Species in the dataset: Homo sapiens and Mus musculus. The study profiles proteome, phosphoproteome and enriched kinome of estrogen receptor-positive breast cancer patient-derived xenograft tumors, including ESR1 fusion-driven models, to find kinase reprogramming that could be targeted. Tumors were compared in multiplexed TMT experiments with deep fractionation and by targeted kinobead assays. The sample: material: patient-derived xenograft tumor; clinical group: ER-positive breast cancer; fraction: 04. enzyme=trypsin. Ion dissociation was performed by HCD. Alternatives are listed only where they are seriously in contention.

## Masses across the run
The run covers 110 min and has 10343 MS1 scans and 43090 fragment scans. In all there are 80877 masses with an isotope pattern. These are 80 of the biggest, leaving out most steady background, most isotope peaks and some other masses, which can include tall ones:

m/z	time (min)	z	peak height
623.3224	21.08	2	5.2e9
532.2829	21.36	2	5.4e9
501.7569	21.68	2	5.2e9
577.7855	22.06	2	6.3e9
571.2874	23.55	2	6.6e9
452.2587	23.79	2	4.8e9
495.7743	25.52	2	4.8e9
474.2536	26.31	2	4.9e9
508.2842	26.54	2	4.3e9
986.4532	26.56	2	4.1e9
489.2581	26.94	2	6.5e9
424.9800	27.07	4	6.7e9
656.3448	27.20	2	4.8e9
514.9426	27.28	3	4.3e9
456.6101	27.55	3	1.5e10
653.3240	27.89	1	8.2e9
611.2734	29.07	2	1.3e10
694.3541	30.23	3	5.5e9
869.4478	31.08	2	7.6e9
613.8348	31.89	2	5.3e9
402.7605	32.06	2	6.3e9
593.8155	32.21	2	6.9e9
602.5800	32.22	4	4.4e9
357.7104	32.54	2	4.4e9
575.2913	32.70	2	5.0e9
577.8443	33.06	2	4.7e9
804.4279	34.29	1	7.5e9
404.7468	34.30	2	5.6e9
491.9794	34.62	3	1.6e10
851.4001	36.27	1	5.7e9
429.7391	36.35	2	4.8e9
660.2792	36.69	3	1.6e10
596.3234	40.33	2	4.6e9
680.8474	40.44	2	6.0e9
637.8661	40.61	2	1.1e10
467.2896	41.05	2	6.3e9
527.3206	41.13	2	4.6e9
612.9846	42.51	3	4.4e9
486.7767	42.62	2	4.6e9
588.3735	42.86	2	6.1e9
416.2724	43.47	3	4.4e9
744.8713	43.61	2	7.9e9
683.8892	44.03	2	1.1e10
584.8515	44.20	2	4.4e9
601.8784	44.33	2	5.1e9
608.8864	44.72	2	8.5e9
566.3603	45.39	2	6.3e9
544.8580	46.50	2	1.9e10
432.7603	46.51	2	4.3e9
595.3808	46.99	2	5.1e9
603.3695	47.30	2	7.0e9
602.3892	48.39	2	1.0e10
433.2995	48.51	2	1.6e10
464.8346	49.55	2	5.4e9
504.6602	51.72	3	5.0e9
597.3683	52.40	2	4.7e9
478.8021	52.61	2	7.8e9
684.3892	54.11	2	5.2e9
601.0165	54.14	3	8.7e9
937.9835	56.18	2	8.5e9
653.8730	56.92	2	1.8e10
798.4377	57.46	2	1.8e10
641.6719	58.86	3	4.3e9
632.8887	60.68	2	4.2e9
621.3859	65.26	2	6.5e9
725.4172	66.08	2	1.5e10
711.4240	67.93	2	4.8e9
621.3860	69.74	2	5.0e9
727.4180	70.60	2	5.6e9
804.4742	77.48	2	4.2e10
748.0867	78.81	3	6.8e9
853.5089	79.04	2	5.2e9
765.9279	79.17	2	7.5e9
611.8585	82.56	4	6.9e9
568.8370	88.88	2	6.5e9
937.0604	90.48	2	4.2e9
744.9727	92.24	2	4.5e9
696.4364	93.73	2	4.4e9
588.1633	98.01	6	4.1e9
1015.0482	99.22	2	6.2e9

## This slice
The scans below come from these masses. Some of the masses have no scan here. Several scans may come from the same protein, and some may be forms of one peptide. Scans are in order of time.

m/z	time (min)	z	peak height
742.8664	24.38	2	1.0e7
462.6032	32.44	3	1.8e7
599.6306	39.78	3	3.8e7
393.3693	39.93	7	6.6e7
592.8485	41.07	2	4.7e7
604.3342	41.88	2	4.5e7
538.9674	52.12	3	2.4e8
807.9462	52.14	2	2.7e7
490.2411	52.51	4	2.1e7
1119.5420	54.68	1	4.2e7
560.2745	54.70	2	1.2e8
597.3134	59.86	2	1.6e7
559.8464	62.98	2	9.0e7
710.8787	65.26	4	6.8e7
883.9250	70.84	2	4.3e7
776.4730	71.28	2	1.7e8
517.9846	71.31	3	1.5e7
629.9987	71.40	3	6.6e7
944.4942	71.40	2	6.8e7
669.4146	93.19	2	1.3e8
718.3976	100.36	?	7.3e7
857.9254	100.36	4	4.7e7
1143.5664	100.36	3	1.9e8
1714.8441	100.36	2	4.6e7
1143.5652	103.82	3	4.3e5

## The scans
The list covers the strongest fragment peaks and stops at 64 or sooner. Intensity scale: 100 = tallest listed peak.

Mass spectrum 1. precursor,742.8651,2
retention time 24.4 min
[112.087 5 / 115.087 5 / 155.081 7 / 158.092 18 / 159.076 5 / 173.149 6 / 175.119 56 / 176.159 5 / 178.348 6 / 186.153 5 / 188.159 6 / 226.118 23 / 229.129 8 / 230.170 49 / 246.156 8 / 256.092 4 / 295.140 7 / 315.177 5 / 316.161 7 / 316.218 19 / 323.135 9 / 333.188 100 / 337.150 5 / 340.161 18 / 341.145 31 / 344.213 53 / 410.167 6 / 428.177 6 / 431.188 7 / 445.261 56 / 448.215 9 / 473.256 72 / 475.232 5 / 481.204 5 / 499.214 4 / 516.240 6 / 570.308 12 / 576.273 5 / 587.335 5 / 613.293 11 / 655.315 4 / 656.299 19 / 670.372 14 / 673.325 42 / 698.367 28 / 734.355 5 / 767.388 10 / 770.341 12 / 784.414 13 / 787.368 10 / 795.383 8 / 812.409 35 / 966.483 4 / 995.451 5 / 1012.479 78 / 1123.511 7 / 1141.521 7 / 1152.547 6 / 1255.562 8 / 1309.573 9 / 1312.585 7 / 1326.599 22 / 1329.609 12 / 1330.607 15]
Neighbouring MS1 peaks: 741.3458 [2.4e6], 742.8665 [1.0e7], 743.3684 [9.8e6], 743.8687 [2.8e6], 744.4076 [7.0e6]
Suggested sequence: unidentified

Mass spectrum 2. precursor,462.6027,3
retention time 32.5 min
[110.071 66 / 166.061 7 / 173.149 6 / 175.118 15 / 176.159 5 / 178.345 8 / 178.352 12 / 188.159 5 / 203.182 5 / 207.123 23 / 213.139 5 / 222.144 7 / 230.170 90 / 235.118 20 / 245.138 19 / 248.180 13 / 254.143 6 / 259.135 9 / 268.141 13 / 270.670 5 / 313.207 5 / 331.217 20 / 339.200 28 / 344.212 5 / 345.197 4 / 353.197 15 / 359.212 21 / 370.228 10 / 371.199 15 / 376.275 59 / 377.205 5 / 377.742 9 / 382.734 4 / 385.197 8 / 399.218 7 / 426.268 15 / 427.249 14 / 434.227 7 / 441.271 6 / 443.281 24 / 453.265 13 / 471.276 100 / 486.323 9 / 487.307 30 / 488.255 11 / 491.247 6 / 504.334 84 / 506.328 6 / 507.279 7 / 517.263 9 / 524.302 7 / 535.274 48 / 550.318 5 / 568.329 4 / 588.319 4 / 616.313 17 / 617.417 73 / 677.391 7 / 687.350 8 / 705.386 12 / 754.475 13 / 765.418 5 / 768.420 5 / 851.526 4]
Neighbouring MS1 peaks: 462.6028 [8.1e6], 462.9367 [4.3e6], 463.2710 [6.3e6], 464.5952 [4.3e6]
Suggested sequence: [+229.1629]-M[+15.9949]GTPHLQK[+229.1629], high
Protein: Dynamin-2 (DNM2, P50570, Homo sapiens) (or a close relative)
Annotation:
mz,ion
110.071,Imm-H
230.170,tag ion
370.228,b_2-CH4SO
376.275,y_1
377.205,b_1
377.742,y_4++
385.197,b_5++
426.268,y_5++
434.227,b_2
441.271,parent-CH4SO+++
471.276,b_3-CH4SO
486.323,y_2-H2O
487.307,y_2-NH3
504.334,y_2
507.279,a_3
517.263,b_3-H2O
535.274,b_3
568.329,b_4-CH4SO
617.417,y_3
705.386,b_5-CH4SO
754.475,y_4
851.526,y_5

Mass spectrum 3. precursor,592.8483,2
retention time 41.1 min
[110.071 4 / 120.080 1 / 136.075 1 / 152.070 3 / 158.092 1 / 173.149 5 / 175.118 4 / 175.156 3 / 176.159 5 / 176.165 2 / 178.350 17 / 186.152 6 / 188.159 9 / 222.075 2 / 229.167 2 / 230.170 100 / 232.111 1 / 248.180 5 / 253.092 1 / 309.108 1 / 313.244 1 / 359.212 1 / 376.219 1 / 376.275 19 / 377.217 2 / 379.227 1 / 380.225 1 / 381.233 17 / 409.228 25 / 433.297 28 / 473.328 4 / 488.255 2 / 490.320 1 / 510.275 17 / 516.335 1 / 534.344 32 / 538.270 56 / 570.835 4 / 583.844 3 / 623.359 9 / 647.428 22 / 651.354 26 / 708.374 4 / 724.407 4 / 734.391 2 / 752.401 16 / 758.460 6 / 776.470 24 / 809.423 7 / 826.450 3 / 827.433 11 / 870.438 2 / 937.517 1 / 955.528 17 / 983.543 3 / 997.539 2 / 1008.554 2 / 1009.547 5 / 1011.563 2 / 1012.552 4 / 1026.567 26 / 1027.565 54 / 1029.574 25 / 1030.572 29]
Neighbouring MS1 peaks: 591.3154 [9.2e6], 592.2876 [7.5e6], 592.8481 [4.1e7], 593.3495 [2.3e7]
Suggested sequence: no peptide assigned

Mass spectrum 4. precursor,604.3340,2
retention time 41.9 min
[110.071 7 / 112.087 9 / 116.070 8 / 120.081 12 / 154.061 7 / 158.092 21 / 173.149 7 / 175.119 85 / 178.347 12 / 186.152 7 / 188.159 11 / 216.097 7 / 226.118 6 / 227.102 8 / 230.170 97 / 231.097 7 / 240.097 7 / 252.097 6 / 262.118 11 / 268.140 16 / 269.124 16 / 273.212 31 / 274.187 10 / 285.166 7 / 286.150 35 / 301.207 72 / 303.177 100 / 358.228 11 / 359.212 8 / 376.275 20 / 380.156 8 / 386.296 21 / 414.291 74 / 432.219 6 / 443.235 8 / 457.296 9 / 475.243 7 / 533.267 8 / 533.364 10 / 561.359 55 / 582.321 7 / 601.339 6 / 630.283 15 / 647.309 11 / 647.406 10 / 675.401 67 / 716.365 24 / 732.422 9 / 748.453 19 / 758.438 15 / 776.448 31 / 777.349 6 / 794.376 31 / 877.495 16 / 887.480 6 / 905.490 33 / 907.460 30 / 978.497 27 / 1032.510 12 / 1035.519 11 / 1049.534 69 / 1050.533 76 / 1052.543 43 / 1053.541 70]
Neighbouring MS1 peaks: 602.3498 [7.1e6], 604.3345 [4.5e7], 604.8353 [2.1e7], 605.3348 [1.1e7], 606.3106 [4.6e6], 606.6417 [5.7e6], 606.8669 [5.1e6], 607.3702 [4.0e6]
Suggested sequence: [+229.1629]-AIFNTEQR, low; alternatively [+229.1629]-ALFNTEQR, low
The I/L forms fit the peaks equally well.
Protein: Dynamin-2 (DNM2, P50570, Homo sapiens) (or a close relative)
Annotation for the leading candidate:
mz,ion
112.087,Imm-R-NH3
120.081,Imm-F
158.092,y_1-NH3
175.119,y_1
216.097,internal-NT
230.170,tag ion
231.097,internal-TE
262.118,internal-FN
273.212,a_1
285.166,y_2-H2O
286.150,y_2-NH3
301.207,b_1
303.177,y_2
386.296,a_2
414.291,b_2
432.219,y_3
533.267,y_4
533.364,a_3
561.359,b_3
630.283,y_5-NH3
647.309,y_5
647.406,a_4
675.401,b_4
748.453,a_5
758.438,b_5-H2O
776.448,b_5
777.349,y_6-NH3
794.376,y_6
877.495,a_6
887.480,b_6-H2O
905.490,b_6
907.460,y_7

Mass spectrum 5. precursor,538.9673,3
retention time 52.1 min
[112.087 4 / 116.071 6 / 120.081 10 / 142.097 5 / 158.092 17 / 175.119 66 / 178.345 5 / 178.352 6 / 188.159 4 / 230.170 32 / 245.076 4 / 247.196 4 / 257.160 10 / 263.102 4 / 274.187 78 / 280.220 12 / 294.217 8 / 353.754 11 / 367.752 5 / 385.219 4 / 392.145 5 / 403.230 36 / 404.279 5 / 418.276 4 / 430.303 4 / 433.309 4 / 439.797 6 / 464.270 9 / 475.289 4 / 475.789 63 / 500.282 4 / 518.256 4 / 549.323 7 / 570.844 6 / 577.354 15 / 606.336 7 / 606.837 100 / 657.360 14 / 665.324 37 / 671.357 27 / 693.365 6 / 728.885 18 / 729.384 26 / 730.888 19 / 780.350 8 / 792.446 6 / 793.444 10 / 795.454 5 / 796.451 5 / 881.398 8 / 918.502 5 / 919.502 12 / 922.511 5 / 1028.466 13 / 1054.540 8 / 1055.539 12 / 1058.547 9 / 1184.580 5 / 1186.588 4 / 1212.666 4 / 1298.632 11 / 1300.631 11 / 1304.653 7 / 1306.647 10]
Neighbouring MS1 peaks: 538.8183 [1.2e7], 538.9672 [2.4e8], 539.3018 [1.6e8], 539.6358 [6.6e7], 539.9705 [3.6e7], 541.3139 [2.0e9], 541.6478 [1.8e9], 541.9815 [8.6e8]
Suggested sequence: [+229.1629]-K[+229.1629]FTDFDEVR, high
Protein: Dynamin-2 (DNM2, P50570, Homo sapiens) (or a close relative)
Annotation:
mz,ion
112.087,Imm-R-NH3
120.081,Imm-F
158.092,y_1-NH3
175.119,y_1
230.170,tag ion
245.076,internal-DE
257.160,y_2-NH3
263.102,internal-DF
274.187,y_2
294.217,b_1++
367.752,b_2++
385.219,y_3-H2O
392.145,internal-FDE
403.230,y_3
418.276,b_3++
475.789,b_4++
518.256,y_4
549.323,b_5++
606.837,b_6++
665.324,y_5
671.357,b_7++
780.350,y_6
881.398,y_7
1028.466,y_8
1212.666,b_6

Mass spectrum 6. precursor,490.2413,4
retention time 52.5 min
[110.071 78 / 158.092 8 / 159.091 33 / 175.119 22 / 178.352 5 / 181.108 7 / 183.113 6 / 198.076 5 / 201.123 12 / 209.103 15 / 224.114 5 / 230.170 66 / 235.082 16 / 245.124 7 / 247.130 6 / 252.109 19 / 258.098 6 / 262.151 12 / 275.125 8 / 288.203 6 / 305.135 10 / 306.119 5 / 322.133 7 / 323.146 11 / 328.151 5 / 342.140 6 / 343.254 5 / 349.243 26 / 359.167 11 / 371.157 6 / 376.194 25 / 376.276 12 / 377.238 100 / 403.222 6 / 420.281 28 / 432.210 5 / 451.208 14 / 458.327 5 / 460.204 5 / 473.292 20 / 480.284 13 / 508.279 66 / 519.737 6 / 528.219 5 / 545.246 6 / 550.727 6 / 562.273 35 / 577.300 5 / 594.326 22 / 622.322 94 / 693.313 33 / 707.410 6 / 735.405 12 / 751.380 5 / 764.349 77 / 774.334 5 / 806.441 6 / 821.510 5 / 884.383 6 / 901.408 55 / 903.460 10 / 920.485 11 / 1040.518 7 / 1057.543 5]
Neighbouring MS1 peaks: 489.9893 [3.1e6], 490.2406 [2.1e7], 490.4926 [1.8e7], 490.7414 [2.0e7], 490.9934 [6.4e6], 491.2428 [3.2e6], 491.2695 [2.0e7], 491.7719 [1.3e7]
Suggested sequence: [+229.1629]-FMNLANHHAMWNSR, high
Protein: Proteasome adapter and scaffold protein ECM29 (ECPAS, Q5VYK3, Homo sapiens)
Annotation:
mz,ion
110.071,Imm-H
158.092,y_1-NH3
159.091,Imm-W
175.119,y_1
181.108,internal-HA-CO
209.103,internal-HA
224.114,internal-NH-CO
230.170,tag ion
245.124,y_2-NH3
247.130,internal-HH-CO
252.109,internal-NH
262.151,y_2
275.125,internal-HH
323.146,internal-ANH
349.243,a_1
359.167,y_3-NH3
376.194,y_3
377.238,b_1
451.208,y_7++
460.204,internal-ANHH
480.284,a_2
508.279,b_2
519.737,y_8++
545.246,y_4-NH3
562.273,y_4
594.326,a_3
622.322,b_3
693.313,y_5
707.410,a_4
735.405,b_4
764.349,y_6
806.441,b_5
884.383,y_7-NH3
901.408,y_7
903.460,b_6-NH3
920.485,b_6
1040.518,b_7-NH3
1057.543,b_7

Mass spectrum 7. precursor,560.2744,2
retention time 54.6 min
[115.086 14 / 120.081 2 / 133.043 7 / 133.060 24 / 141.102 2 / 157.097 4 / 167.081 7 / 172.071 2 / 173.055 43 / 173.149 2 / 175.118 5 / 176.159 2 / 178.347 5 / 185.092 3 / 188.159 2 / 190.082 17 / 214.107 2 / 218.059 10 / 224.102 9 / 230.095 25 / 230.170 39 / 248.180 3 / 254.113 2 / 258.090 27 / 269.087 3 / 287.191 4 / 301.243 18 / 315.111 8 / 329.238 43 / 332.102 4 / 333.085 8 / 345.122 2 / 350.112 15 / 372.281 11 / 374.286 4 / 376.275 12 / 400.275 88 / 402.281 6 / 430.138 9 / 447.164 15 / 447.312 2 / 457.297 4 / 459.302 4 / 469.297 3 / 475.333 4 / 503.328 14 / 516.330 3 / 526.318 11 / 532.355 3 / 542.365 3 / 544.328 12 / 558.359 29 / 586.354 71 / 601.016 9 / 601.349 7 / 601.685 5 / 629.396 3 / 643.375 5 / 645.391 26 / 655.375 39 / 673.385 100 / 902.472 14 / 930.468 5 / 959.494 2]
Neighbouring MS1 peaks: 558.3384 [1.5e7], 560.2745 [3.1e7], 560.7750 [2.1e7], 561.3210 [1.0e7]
Suggested sequence: [+229.1629]-VAWSPC[+57.0215]GN, high
Protein: Probable cytosolic iron-sulfur protein assembly protein CIAO1 (CIAO1, O76071, Homo sapiens)
Annotation:
mz,ion
133.043,Imm-C(cam)
133.060,y_1
157.097,internal-SP-CO
167.081,internal-SP-H2O
172.071,y_2-H2O
173.055,y_2-NH3
185.092,internal-SP
190.082,y_2
218.059,internal-C[+57.0215]G
230.095,internal-PC[+57.0215]-CO
230.170,tag ion
258.090,internal-PC[+57.0215]
301.243,a_1
315.111,internal-PC[+57.0215]G
329.238,b_1
332.102,y_3-H2O
333.085,y_3-NH3
345.122,internal-SPC[+57.0215]
350.112,y_3
372.281,a_2
400.275,b_2
430.138,y_4-NH3
447.164,y_4
558.359,a_3
586.354,b_3
645.391,a_4
655.375,b_4-H2O
673.385,b_4
902.472,a_6
930.468,b_6

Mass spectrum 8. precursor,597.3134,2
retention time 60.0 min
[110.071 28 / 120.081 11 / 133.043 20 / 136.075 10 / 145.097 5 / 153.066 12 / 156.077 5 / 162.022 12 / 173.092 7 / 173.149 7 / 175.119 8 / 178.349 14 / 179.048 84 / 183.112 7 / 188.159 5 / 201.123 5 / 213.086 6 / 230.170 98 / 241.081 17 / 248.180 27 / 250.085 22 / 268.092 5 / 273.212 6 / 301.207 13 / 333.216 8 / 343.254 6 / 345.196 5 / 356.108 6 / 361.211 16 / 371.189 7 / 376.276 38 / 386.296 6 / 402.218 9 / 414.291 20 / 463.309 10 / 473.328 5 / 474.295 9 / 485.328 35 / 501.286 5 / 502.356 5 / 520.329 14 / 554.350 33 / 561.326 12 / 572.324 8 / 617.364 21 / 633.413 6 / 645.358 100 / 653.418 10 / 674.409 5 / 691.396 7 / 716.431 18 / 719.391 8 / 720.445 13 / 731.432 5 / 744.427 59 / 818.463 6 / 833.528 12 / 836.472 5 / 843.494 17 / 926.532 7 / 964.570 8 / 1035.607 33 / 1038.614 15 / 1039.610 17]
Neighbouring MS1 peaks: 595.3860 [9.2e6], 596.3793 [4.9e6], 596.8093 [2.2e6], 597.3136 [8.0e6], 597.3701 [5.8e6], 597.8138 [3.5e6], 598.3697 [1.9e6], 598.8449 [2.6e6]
Suggested sequence: [+229.1629]-AIAC[+57.0215]VVTAC[+57.0215], high
Protein: Proteasome adapter and scaffold protein ECM29 (ECPAS, Q5VYK3, Homo sapiens)
Annotation:
mz,ion
133.043,Imm-C(cam)
179.048,y_1
230.170,tag ion
250.085,y_2
273.212,a_1
301.207,b_1
386.296,a_2
414.291,b_2
485.328,b_3
617.364,a_4
645.358,b_4
716.431,a_5
744.427,b_5
843.494,b_6
926.532,b_7-H2O

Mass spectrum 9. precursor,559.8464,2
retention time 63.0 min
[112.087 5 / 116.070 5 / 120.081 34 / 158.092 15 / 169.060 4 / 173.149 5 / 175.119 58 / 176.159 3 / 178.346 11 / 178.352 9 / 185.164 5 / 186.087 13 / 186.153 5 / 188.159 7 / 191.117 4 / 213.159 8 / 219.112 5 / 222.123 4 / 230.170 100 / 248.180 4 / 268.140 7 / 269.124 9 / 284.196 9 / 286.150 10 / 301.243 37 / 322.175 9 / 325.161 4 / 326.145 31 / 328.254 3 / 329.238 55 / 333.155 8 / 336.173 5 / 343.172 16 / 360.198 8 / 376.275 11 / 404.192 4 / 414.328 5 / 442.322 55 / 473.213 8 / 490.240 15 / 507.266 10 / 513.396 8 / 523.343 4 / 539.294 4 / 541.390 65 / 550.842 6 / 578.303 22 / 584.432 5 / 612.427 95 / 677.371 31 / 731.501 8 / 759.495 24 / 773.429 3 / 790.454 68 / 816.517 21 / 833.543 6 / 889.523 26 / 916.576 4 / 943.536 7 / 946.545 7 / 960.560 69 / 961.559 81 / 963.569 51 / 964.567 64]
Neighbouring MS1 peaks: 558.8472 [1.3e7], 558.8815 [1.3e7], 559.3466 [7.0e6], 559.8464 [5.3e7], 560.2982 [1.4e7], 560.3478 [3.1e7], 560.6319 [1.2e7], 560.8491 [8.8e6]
Suggested sequence: [+229.1629]-VLVAFGQR, high
Protein: Trafficking protein particle complex subunit 4 (TRAPPC4, Q9Y296, Homo sapiens)
Annotation:
mz,ion
112.087,Imm-R-NH3
120.081,Imm-F
158.092,y_1-NH3
175.119,y_1
185.164,internal-LV-CO
186.087,internal-GQ
191.117,internal-AF-CO
213.159,internal-LV
219.112,internal-AF
230.170,tag ion
284.196,internal-LVA
286.150,y_2-NH3
301.243,a_1
329.238,b_1
333.155,internal-FGQ
343.172,y_3-NH3
360.198,y_3
404.192,internal-AFGQ
414.328,a_2
442.322,b_2
490.240,y_4-NH3
507.266,y_4
513.396,a_3
541.390,b_3
550.842,parent-H2O++
578.303,y_5
584.432,a_4
612.427,b_4
677.371,y_6
731.501,a_5
759.495,b_5
773.429,y_7-NH3
790.454,y_7
816.517,b_6

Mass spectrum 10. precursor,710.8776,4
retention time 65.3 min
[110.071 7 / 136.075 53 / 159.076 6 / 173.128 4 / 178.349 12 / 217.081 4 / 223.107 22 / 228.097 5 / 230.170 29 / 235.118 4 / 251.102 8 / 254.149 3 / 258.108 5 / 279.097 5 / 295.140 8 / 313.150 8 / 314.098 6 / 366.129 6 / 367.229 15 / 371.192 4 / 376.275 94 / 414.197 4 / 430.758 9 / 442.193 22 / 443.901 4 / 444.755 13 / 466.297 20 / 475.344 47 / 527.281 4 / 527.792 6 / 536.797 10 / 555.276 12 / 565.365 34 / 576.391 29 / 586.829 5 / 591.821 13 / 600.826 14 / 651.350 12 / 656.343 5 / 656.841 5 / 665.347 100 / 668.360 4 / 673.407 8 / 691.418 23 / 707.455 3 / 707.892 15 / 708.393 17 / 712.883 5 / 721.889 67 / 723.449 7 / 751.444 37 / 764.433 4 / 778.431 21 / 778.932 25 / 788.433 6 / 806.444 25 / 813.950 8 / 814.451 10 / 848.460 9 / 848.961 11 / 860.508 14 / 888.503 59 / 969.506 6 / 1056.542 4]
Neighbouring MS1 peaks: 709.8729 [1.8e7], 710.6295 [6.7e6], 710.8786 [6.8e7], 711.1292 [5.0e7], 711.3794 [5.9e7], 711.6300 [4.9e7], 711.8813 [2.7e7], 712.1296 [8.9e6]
Suggested sequence: [+229.1629]-HVVWHPSQELLASASYDDTVK[+229.1629], high
Protein: Probable cytosolic iron-sulfur protein assembly protein CIAO1 (CIAO1, O76071, Homo sapiens)
Annotation:
mz,ion
110.071,Imm-H
136.075,Imm-Y
159.076,internal-AS
217.081,internal-DT
223.107,internal-SY-CO
230.170,tag ion
235.118,internal-HP
251.102,internal-SY
258.108,internal-QE
279.097,internal-YD
295.140,internal-PSQ-H2O
313.150,internal-PSQ
366.129,internal-SYD
367.229,b_1
371.192,internal-QEL
376.275,y_1
442.193,internal-PSQE
443.901,b_9+++
444.755,b_5++
466.297,b_2
475.344,y_2
527.792,b_7-H2O++
536.797,b_7++
555.276,internal-PSQEL
565.365,b_3
576.391,y_3
591.821,b_8-H2O++
600.826,b_8++
656.343,b_9-H2O++
656.841,b_9-NH3++
665.347,b_9++
668.360,internal-PSQELL
673.407,y_4-H2O
691.418,y_4
712.883,b_10-H2O++
721.889,b_10++
723.449,a_4
751.444,b_4
778.431,b_11++
778.932,b_11++ iso1
788.433,y_5-H2O
806.444,y_5
813.950,b_12++
814.451,b_12++ iso1
848.460,b_13-H2O++
848.961,b_13-H2O++ iso1
860.508,a_5
888.503,b_5
969.506,y_6
1056.542,y_7

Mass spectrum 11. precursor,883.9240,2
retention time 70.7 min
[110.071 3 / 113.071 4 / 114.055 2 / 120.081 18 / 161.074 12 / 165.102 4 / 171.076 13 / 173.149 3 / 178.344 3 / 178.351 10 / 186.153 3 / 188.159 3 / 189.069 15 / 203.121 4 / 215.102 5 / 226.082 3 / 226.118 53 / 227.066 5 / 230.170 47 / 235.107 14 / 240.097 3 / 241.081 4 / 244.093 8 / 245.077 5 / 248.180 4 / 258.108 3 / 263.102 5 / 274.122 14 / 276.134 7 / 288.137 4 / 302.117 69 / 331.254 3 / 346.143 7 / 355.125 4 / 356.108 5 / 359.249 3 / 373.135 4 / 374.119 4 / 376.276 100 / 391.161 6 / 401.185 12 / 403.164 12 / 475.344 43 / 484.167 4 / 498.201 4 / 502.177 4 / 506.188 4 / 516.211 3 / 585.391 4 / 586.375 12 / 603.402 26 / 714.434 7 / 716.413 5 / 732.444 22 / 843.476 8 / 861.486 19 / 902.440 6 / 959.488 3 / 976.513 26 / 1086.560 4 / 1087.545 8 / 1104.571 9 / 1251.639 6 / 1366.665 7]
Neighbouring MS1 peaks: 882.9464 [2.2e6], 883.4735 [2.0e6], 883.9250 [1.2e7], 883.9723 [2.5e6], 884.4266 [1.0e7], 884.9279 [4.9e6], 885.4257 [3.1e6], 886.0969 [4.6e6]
Suggested sequence: [+42.0106]-AGMVDFQDEEQVK[+229.1629], high
Protein: Cytochrome c oxidase assembly factor 7 (COA7, Q96BR5, Homo sapiens)
Annotation:
mz,ion
114.055,b_1
120.081,Imm-F
161.074,internal-GM-CO
171.076,b_2
189.069,internal-GM
215.102,internal-VD
227.066,internal-DE-H2O
230.170,tag ion
235.107,internal-DF-CO
240.097,internal-EQ-H2O
244.093,internal-QD
245.077,internal-DE
258.108,internal-EQ
263.102,internal-DF
274.122,a_3
276.134,internal-FQ
288.137,internal-GMV
302.117,b_3
346.143,internal-MVD
355.125,internal-QDE-H2O
356.108,internal-DEE-H2O
359.249,y_1-NH3
373.135,internal-QDE
374.119,internal-DEE
376.276,y_1
391.161,internal-DFQ
401.185,b_4
403.164,internal-GMVD
475.344,y_2
498.201,b_5-H2O
502.177,internal-QDEE
506.188,internal-DFQD
516.211,b_5
585.391,y_3-H2O
586.375,y_3-NH3
603.402,y_3
714.434,y_4-H2O
732.444,y_4
843.476,y_5-H2O
861.486,y_5
959.488,y_6-NH3
976.513,y_6
1086.560,y_7-H2O
1087.545,y_7-NH3
1104.571,y_7
1251.639,y_8
1366.665,y_9

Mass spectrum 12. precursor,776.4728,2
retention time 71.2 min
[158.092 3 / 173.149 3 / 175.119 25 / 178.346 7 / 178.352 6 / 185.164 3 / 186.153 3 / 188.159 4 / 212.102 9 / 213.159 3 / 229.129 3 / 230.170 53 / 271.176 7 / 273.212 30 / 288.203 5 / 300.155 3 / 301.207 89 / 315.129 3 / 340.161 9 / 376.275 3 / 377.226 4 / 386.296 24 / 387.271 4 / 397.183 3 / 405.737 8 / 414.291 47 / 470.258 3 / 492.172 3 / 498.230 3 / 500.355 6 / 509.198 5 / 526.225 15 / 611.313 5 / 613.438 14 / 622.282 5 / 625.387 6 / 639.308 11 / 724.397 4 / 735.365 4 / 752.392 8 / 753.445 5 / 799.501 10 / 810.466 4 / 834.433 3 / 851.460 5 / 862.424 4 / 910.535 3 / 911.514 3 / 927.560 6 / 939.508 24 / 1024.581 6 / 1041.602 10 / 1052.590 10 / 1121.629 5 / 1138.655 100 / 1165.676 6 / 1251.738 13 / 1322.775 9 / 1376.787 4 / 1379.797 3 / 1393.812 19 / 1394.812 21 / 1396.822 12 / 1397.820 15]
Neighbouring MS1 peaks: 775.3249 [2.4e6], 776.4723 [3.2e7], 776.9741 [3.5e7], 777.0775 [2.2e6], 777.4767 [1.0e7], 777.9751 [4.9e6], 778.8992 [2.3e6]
Suggested sequence: [+229.1629]-AIPNQGEILVIR, high
Protein: Dynamin-2 (DNM2, P50570, Homo sapiens)
Annotation:
mz,ion
158.092,y_1-NH3
175.119,y_1
185.164,internal-LV-CO
212.102,internal-PN
213.159,internal-LV
230.170,tag ion
271.176,y_2-NH3
273.212,a_1
288.203,y_2
300.155,internal-GEI
301.207,b_1
315.129,internal-QGE
340.161,internal-PNQ
386.296,a_2
387.271,y_3
397.183,internal-PNQG
414.291,b_2
500.355,y_4
526.225,internal-PNQGE
613.438,y_5
625.387,b_4
639.308,internal-PNQGEI
753.445,b_5
799.501,y_7
810.466,b_6
910.535,y_8-NH3
911.514,a_7
927.560,y_8
939.508,b_7
1024.581,y_9-NH3
1041.602,y_9
1052.590,b_8
1121.629,y_10-NH3
1138.655,y_10
1165.676,b_9
1251.738,y_11

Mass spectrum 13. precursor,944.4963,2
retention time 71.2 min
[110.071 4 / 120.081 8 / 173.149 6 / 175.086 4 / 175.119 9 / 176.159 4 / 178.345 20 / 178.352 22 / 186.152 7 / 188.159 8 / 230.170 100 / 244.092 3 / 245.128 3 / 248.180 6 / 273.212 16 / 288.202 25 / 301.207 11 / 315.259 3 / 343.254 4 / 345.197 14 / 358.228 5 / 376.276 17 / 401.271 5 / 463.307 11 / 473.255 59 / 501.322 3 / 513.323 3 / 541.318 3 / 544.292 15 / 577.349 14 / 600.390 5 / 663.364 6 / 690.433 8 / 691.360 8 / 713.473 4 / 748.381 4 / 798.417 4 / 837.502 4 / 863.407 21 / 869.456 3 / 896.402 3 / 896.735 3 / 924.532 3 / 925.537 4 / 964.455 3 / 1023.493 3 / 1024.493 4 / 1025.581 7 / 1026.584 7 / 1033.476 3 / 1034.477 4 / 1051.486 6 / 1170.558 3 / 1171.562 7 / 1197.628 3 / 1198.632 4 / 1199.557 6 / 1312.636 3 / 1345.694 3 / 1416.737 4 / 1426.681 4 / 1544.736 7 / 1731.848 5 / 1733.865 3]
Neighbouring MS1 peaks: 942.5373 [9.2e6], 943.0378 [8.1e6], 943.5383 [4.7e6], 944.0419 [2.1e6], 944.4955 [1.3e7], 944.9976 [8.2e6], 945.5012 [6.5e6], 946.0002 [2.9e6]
Suggested sequence: [+229.1629]-AGDAFGDTSFLNSK[+229.1629], high
Protein: Cdc42 effector protein 4 (CDC42EP4, Q9H3Q1, Homo sapiens)
Annotation:
mz,ion
120.081,Imm-F
230.170,tag ion
244.092,internal-GDA
273.212,a_1
301.207,b_1
358.228,b_2
376.276,y_1
463.307,y_2
473.255,b_3
544.292,b_4
577.349,y_3
663.364,a_5
690.433,y_4
691.360,b_5
748.381,b_6
837.502,y_5
863.407,b_7
924.532,y_6
964.455,b_8
1023.493,a_9
1024.493,a_9 iso1
1025.581,y_7
1026.584,y_7 iso1
1033.476,b_9-H2O
1051.486,b_9
1197.628,y_9
1198.632,y_9 iso1

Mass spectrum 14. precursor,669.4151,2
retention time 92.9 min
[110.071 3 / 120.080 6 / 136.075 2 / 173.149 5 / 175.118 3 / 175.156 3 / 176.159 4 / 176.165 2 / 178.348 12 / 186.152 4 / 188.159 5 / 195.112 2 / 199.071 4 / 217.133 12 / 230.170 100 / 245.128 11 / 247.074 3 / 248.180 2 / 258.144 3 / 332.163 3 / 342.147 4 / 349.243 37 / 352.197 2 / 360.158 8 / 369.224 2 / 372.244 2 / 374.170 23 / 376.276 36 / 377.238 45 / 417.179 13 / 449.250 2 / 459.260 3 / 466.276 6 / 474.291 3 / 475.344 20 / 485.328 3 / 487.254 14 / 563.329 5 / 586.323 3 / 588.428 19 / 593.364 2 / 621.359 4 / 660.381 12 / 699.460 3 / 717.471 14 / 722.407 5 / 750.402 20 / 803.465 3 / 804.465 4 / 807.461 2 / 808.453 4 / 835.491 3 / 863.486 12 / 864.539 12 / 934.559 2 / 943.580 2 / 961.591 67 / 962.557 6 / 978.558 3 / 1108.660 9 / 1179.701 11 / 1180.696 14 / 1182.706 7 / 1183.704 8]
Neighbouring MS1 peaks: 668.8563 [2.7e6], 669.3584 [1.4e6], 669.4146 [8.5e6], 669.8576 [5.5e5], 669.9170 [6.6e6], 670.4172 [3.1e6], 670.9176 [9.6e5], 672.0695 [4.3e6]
Suggested sequence: [+229.1629]-FPFELVK[+229.1629], low; alternatively [+229.1629]-FPFEIVK[+229.1629], low
The I/L forms fit the peaks equally well.
Protein: Dynamin-2 (DNM2, P50570, Homo sapiens) (or a close relative)
Annotation for the leading candidate:
mz,ion
120.080,Imm-F
217.133,internal-PF-CO
230.170,tag ion
245.128,internal-PF
349.243,a_1
374.170,internal-PFE
376.276,y_1
377.238,b_1
474.291,b_2
475.344,y_2
487.254,internal-PFEL
586.323,internal-PFELV
588.428,y_3
593.364,a_3
621.359,b_3
699.460,y_4-H2O
717.471,y_4
722.407,a_4
750.402,b_4
835.491,a_5
863.486,b_5
864.539,y_5
934.559,a_6
943.580,y_6-H2O
961.591,y_6
962.557,b_6

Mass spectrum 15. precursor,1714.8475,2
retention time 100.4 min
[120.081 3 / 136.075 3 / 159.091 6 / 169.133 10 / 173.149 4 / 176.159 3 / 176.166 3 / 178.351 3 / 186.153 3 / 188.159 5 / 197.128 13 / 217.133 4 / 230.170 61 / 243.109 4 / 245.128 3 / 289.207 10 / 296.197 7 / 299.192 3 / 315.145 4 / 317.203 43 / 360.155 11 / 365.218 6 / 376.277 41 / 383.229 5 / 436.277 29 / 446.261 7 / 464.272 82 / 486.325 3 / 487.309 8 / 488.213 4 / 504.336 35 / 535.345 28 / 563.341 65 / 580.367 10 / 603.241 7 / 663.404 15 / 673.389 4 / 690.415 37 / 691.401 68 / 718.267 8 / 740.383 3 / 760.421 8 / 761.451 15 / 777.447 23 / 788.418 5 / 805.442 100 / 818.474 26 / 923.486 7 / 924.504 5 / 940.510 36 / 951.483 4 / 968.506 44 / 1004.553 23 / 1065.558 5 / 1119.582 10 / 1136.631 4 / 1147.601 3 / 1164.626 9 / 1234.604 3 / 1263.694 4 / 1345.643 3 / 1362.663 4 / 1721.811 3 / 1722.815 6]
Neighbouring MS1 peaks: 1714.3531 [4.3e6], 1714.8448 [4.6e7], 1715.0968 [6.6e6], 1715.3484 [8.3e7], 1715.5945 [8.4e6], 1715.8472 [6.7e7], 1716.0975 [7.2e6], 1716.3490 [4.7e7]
Suggested sequence: [+229.1629]-SFVQNYPVVSIEDPFDQDDWGAWQK[+229.1629], high
Protein: Alpha-enolase (Eno1, P17182, Mus musculus)
Annotation:
mz,ion
120.081,Imm-F
136.075,Imm-Y
159.091,Imm-W
169.133,internal-PV-CO
197.128,internal-PV
217.133,internal-PF-CO
230.170,tag ion
243.109,internal-QN
245.128,internal-PF
289.207,a_1
296.197,internal-PVV
315.145,internal-WQ
317.203,b_1
360.155,internal-DPF
376.277,y_1
383.229,internal-PVVS
436.277,a_2
446.261,b_2-H2O
464.272,b_2
486.325,y_2-H2O
487.309,y_2-NH3
488.213,internal-PFDQ
504.336,y_2
535.345,a_3
563.341,b_3
603.241,internal-PFDQD
663.404,a_4
673.389,b_4-H2O
690.415,y_3
691.401,b_4
718.267,internal-PFDQDD
761.451,y_4
777.447,a_5
788.418,b_5-NH3
805.442,b_5
818.474,y_5
940.510,a_6
951.483,b_6-NH3
968.506,b_6
1004.553,y_6
1065.558,b_7
1119.582,y_7
1136.631,a_8
1147.601,b_8-NH3
1164.626,b_8
1234.604,y_8
1263.694,b_9
1345.643,y_9-NH3
1362.663,y_9
1721.811,y_12
1722.815,y_12 iso1

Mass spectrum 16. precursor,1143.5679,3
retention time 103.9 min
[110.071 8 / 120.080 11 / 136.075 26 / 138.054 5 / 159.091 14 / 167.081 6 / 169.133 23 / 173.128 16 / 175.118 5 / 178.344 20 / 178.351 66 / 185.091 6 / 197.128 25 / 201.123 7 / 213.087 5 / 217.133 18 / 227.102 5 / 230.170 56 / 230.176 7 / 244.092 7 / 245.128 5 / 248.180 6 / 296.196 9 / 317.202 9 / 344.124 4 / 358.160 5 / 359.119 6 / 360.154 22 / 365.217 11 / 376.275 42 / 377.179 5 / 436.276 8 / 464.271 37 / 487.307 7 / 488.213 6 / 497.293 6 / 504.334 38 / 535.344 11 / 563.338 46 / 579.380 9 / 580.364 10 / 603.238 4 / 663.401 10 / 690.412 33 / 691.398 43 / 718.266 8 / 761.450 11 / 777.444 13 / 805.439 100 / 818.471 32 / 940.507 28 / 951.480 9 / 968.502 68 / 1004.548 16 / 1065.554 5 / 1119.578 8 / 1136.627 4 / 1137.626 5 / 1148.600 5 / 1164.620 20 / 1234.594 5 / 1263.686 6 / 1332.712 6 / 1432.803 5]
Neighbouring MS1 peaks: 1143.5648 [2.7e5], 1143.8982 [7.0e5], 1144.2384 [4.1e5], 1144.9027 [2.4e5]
Same neutral mass as scan 15, at another charge, but 3 min later. Recurring here: that scan's y_1, y_2, y_3, y_4, y_5, y_6, y_7 and y_8.
Suggested sequence: [+229.1629]-SFVQNYPVVSIEDPFDQDDWGAWQK[+229.1629], high
Protein: Alpha-enolase (Eno1, P17182, Mus musculus)
Annotation:
mz,ion
120.080,Imm-F
136.075,Imm-Y
159.091,Imm-W
169.133,internal-PV-CO
173.128,internal-SI-CO
185.091,internal-DP-CO
197.128,internal-PV
201.123,internal-SI
213.087,internal-DP
217.133,internal-PF-CO
230.170,tag ion
244.092,internal-DQ
245.128,internal-PF
296.196,internal-PVV
317.202,b_1
358.160,internal-IED
359.119,internal-DQD
360.154,internal-DPF
376.275,y_1
436.276,a_2
464.271,b_2
487.307,y_2-NH3
488.213,internal-PFDQ
504.334,y_2
535.344,a_3
563.338,b_3
603.238,internal-PFDQD
663.401,a_4
690.412,y_3
691.398,b_4
718.266,internal-PFDQDD
761.450,y_4
777.444,a_5
805.439,b_5
818.471,y_5
940.507,a_6
951.480,b_6-NH3
968.502,b_6
1004.548,y_6
1065.554,b_7
1119.578,y_7
1136.627,a_8
1137.626,a_8 iso1
1164.620,b_8
1234.594,y_8
1263.686,b_9
1332.712,b_10-H2O

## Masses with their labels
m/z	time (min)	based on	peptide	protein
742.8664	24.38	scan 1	not assigned	-
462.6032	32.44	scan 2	[+229.1629]-M[+15.9949]GTPHLQK[+229.1629]	DNM2 (or a close relative)
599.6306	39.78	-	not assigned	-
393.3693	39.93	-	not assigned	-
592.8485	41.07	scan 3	not assigned	-
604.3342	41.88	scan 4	[+229.1629]-AIFNTEQR (I or L uncertain)	DNM2 (or a close relative)
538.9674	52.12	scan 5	[+229.1629]-K[+229.1629]FTDFDEVR	DNM2 (or a close relative)
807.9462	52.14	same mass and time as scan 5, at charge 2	[+229.1629]-K[+229.1629]FTDFDEVR	DNM2 (or a close relative)
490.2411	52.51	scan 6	[+229.1629]-FMNLANHHAMWNSR	ECPAS
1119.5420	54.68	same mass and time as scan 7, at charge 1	[+229.1629]-VAWSPC[+57.0215]GN	CIAO1
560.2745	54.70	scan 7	[+229.1629]-VAWSPC[+57.0215]GN	CIAO1
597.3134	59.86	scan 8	[+229.1629]-AIAC[+57.0215]VVTAC[+57.0215]	ECPAS
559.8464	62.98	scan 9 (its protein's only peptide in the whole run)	[+229.1629]-VLVAFGQR	TRAPPC4 (rests on one peptide)
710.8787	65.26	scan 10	[+229.1629]-HVVWHPSQELLASASYDDTVK[+229.1629]	CIAO1
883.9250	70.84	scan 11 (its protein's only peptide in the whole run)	[+42.0106]-AGMVDFQDEEQVK[+229.1629]	COA7 (rests on one peptide)
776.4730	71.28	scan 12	[+229.1629]-AIPNQGEILVIR	DNM2
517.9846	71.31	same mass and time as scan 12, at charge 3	[+229.1629]-AIPNQGEILVIR	DNM2
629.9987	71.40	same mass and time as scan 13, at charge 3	[+229.1629]-AGDAFGDTSFLNSK[+229.1629]	CDC42EP4
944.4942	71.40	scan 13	[+229.1629]-AGDAFGDTSFLNSK[+229.1629]	CDC42EP4
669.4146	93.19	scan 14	[+229.1629]-FPFELVK[+229.1629] (I or L uncertain)	DNM2 (or a close relative)
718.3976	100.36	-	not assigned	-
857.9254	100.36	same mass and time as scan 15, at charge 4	[+229.1629]-SFVQNYPVVSIEDPFDQDDWGAWQK[+229.1629]	Eno1
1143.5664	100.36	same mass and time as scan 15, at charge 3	[+229.1629]-SFVQNYPVVSIEDPFDQDDWGAWQK[+229.1629]	Eno1
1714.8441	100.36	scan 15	[+229.1629]-SFVQNYPVVSIEDPFDQDDWGAWQK[+229.1629]	Eno1
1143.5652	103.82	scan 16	[+229.1629]-SFVQNYPVVSIEDPFDQDDWGAWQK[+229.1629]	Eno1

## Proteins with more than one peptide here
- Scans 2, 4, 5, 12 and 14: 5 peptides of Dynamin-2 (DNM2, P50570, Homo sapiens). These scans cover residues 90-98, 272-279, 370-376, 511-522 and 587-594 of its 870 residues. 4 of the peptides could also come from a close relative.
- Scans 6 and 8: 2 peptides of Proteasome adapter and scaffold protein ECM29 (ECPAS, Q5VYK3, Homo sapiens). These scans cover residues 1085-1098 and 1591-1599 of its 1845 residues.
- Scans 7 and 10: 2 peptides of Probable cytosolic iron-sulfur protein assembly protein CIAO1 (CIAO1, O76071, Homo sapiens). These scans cover residues 67-74 and 155-175 of its 339 residues.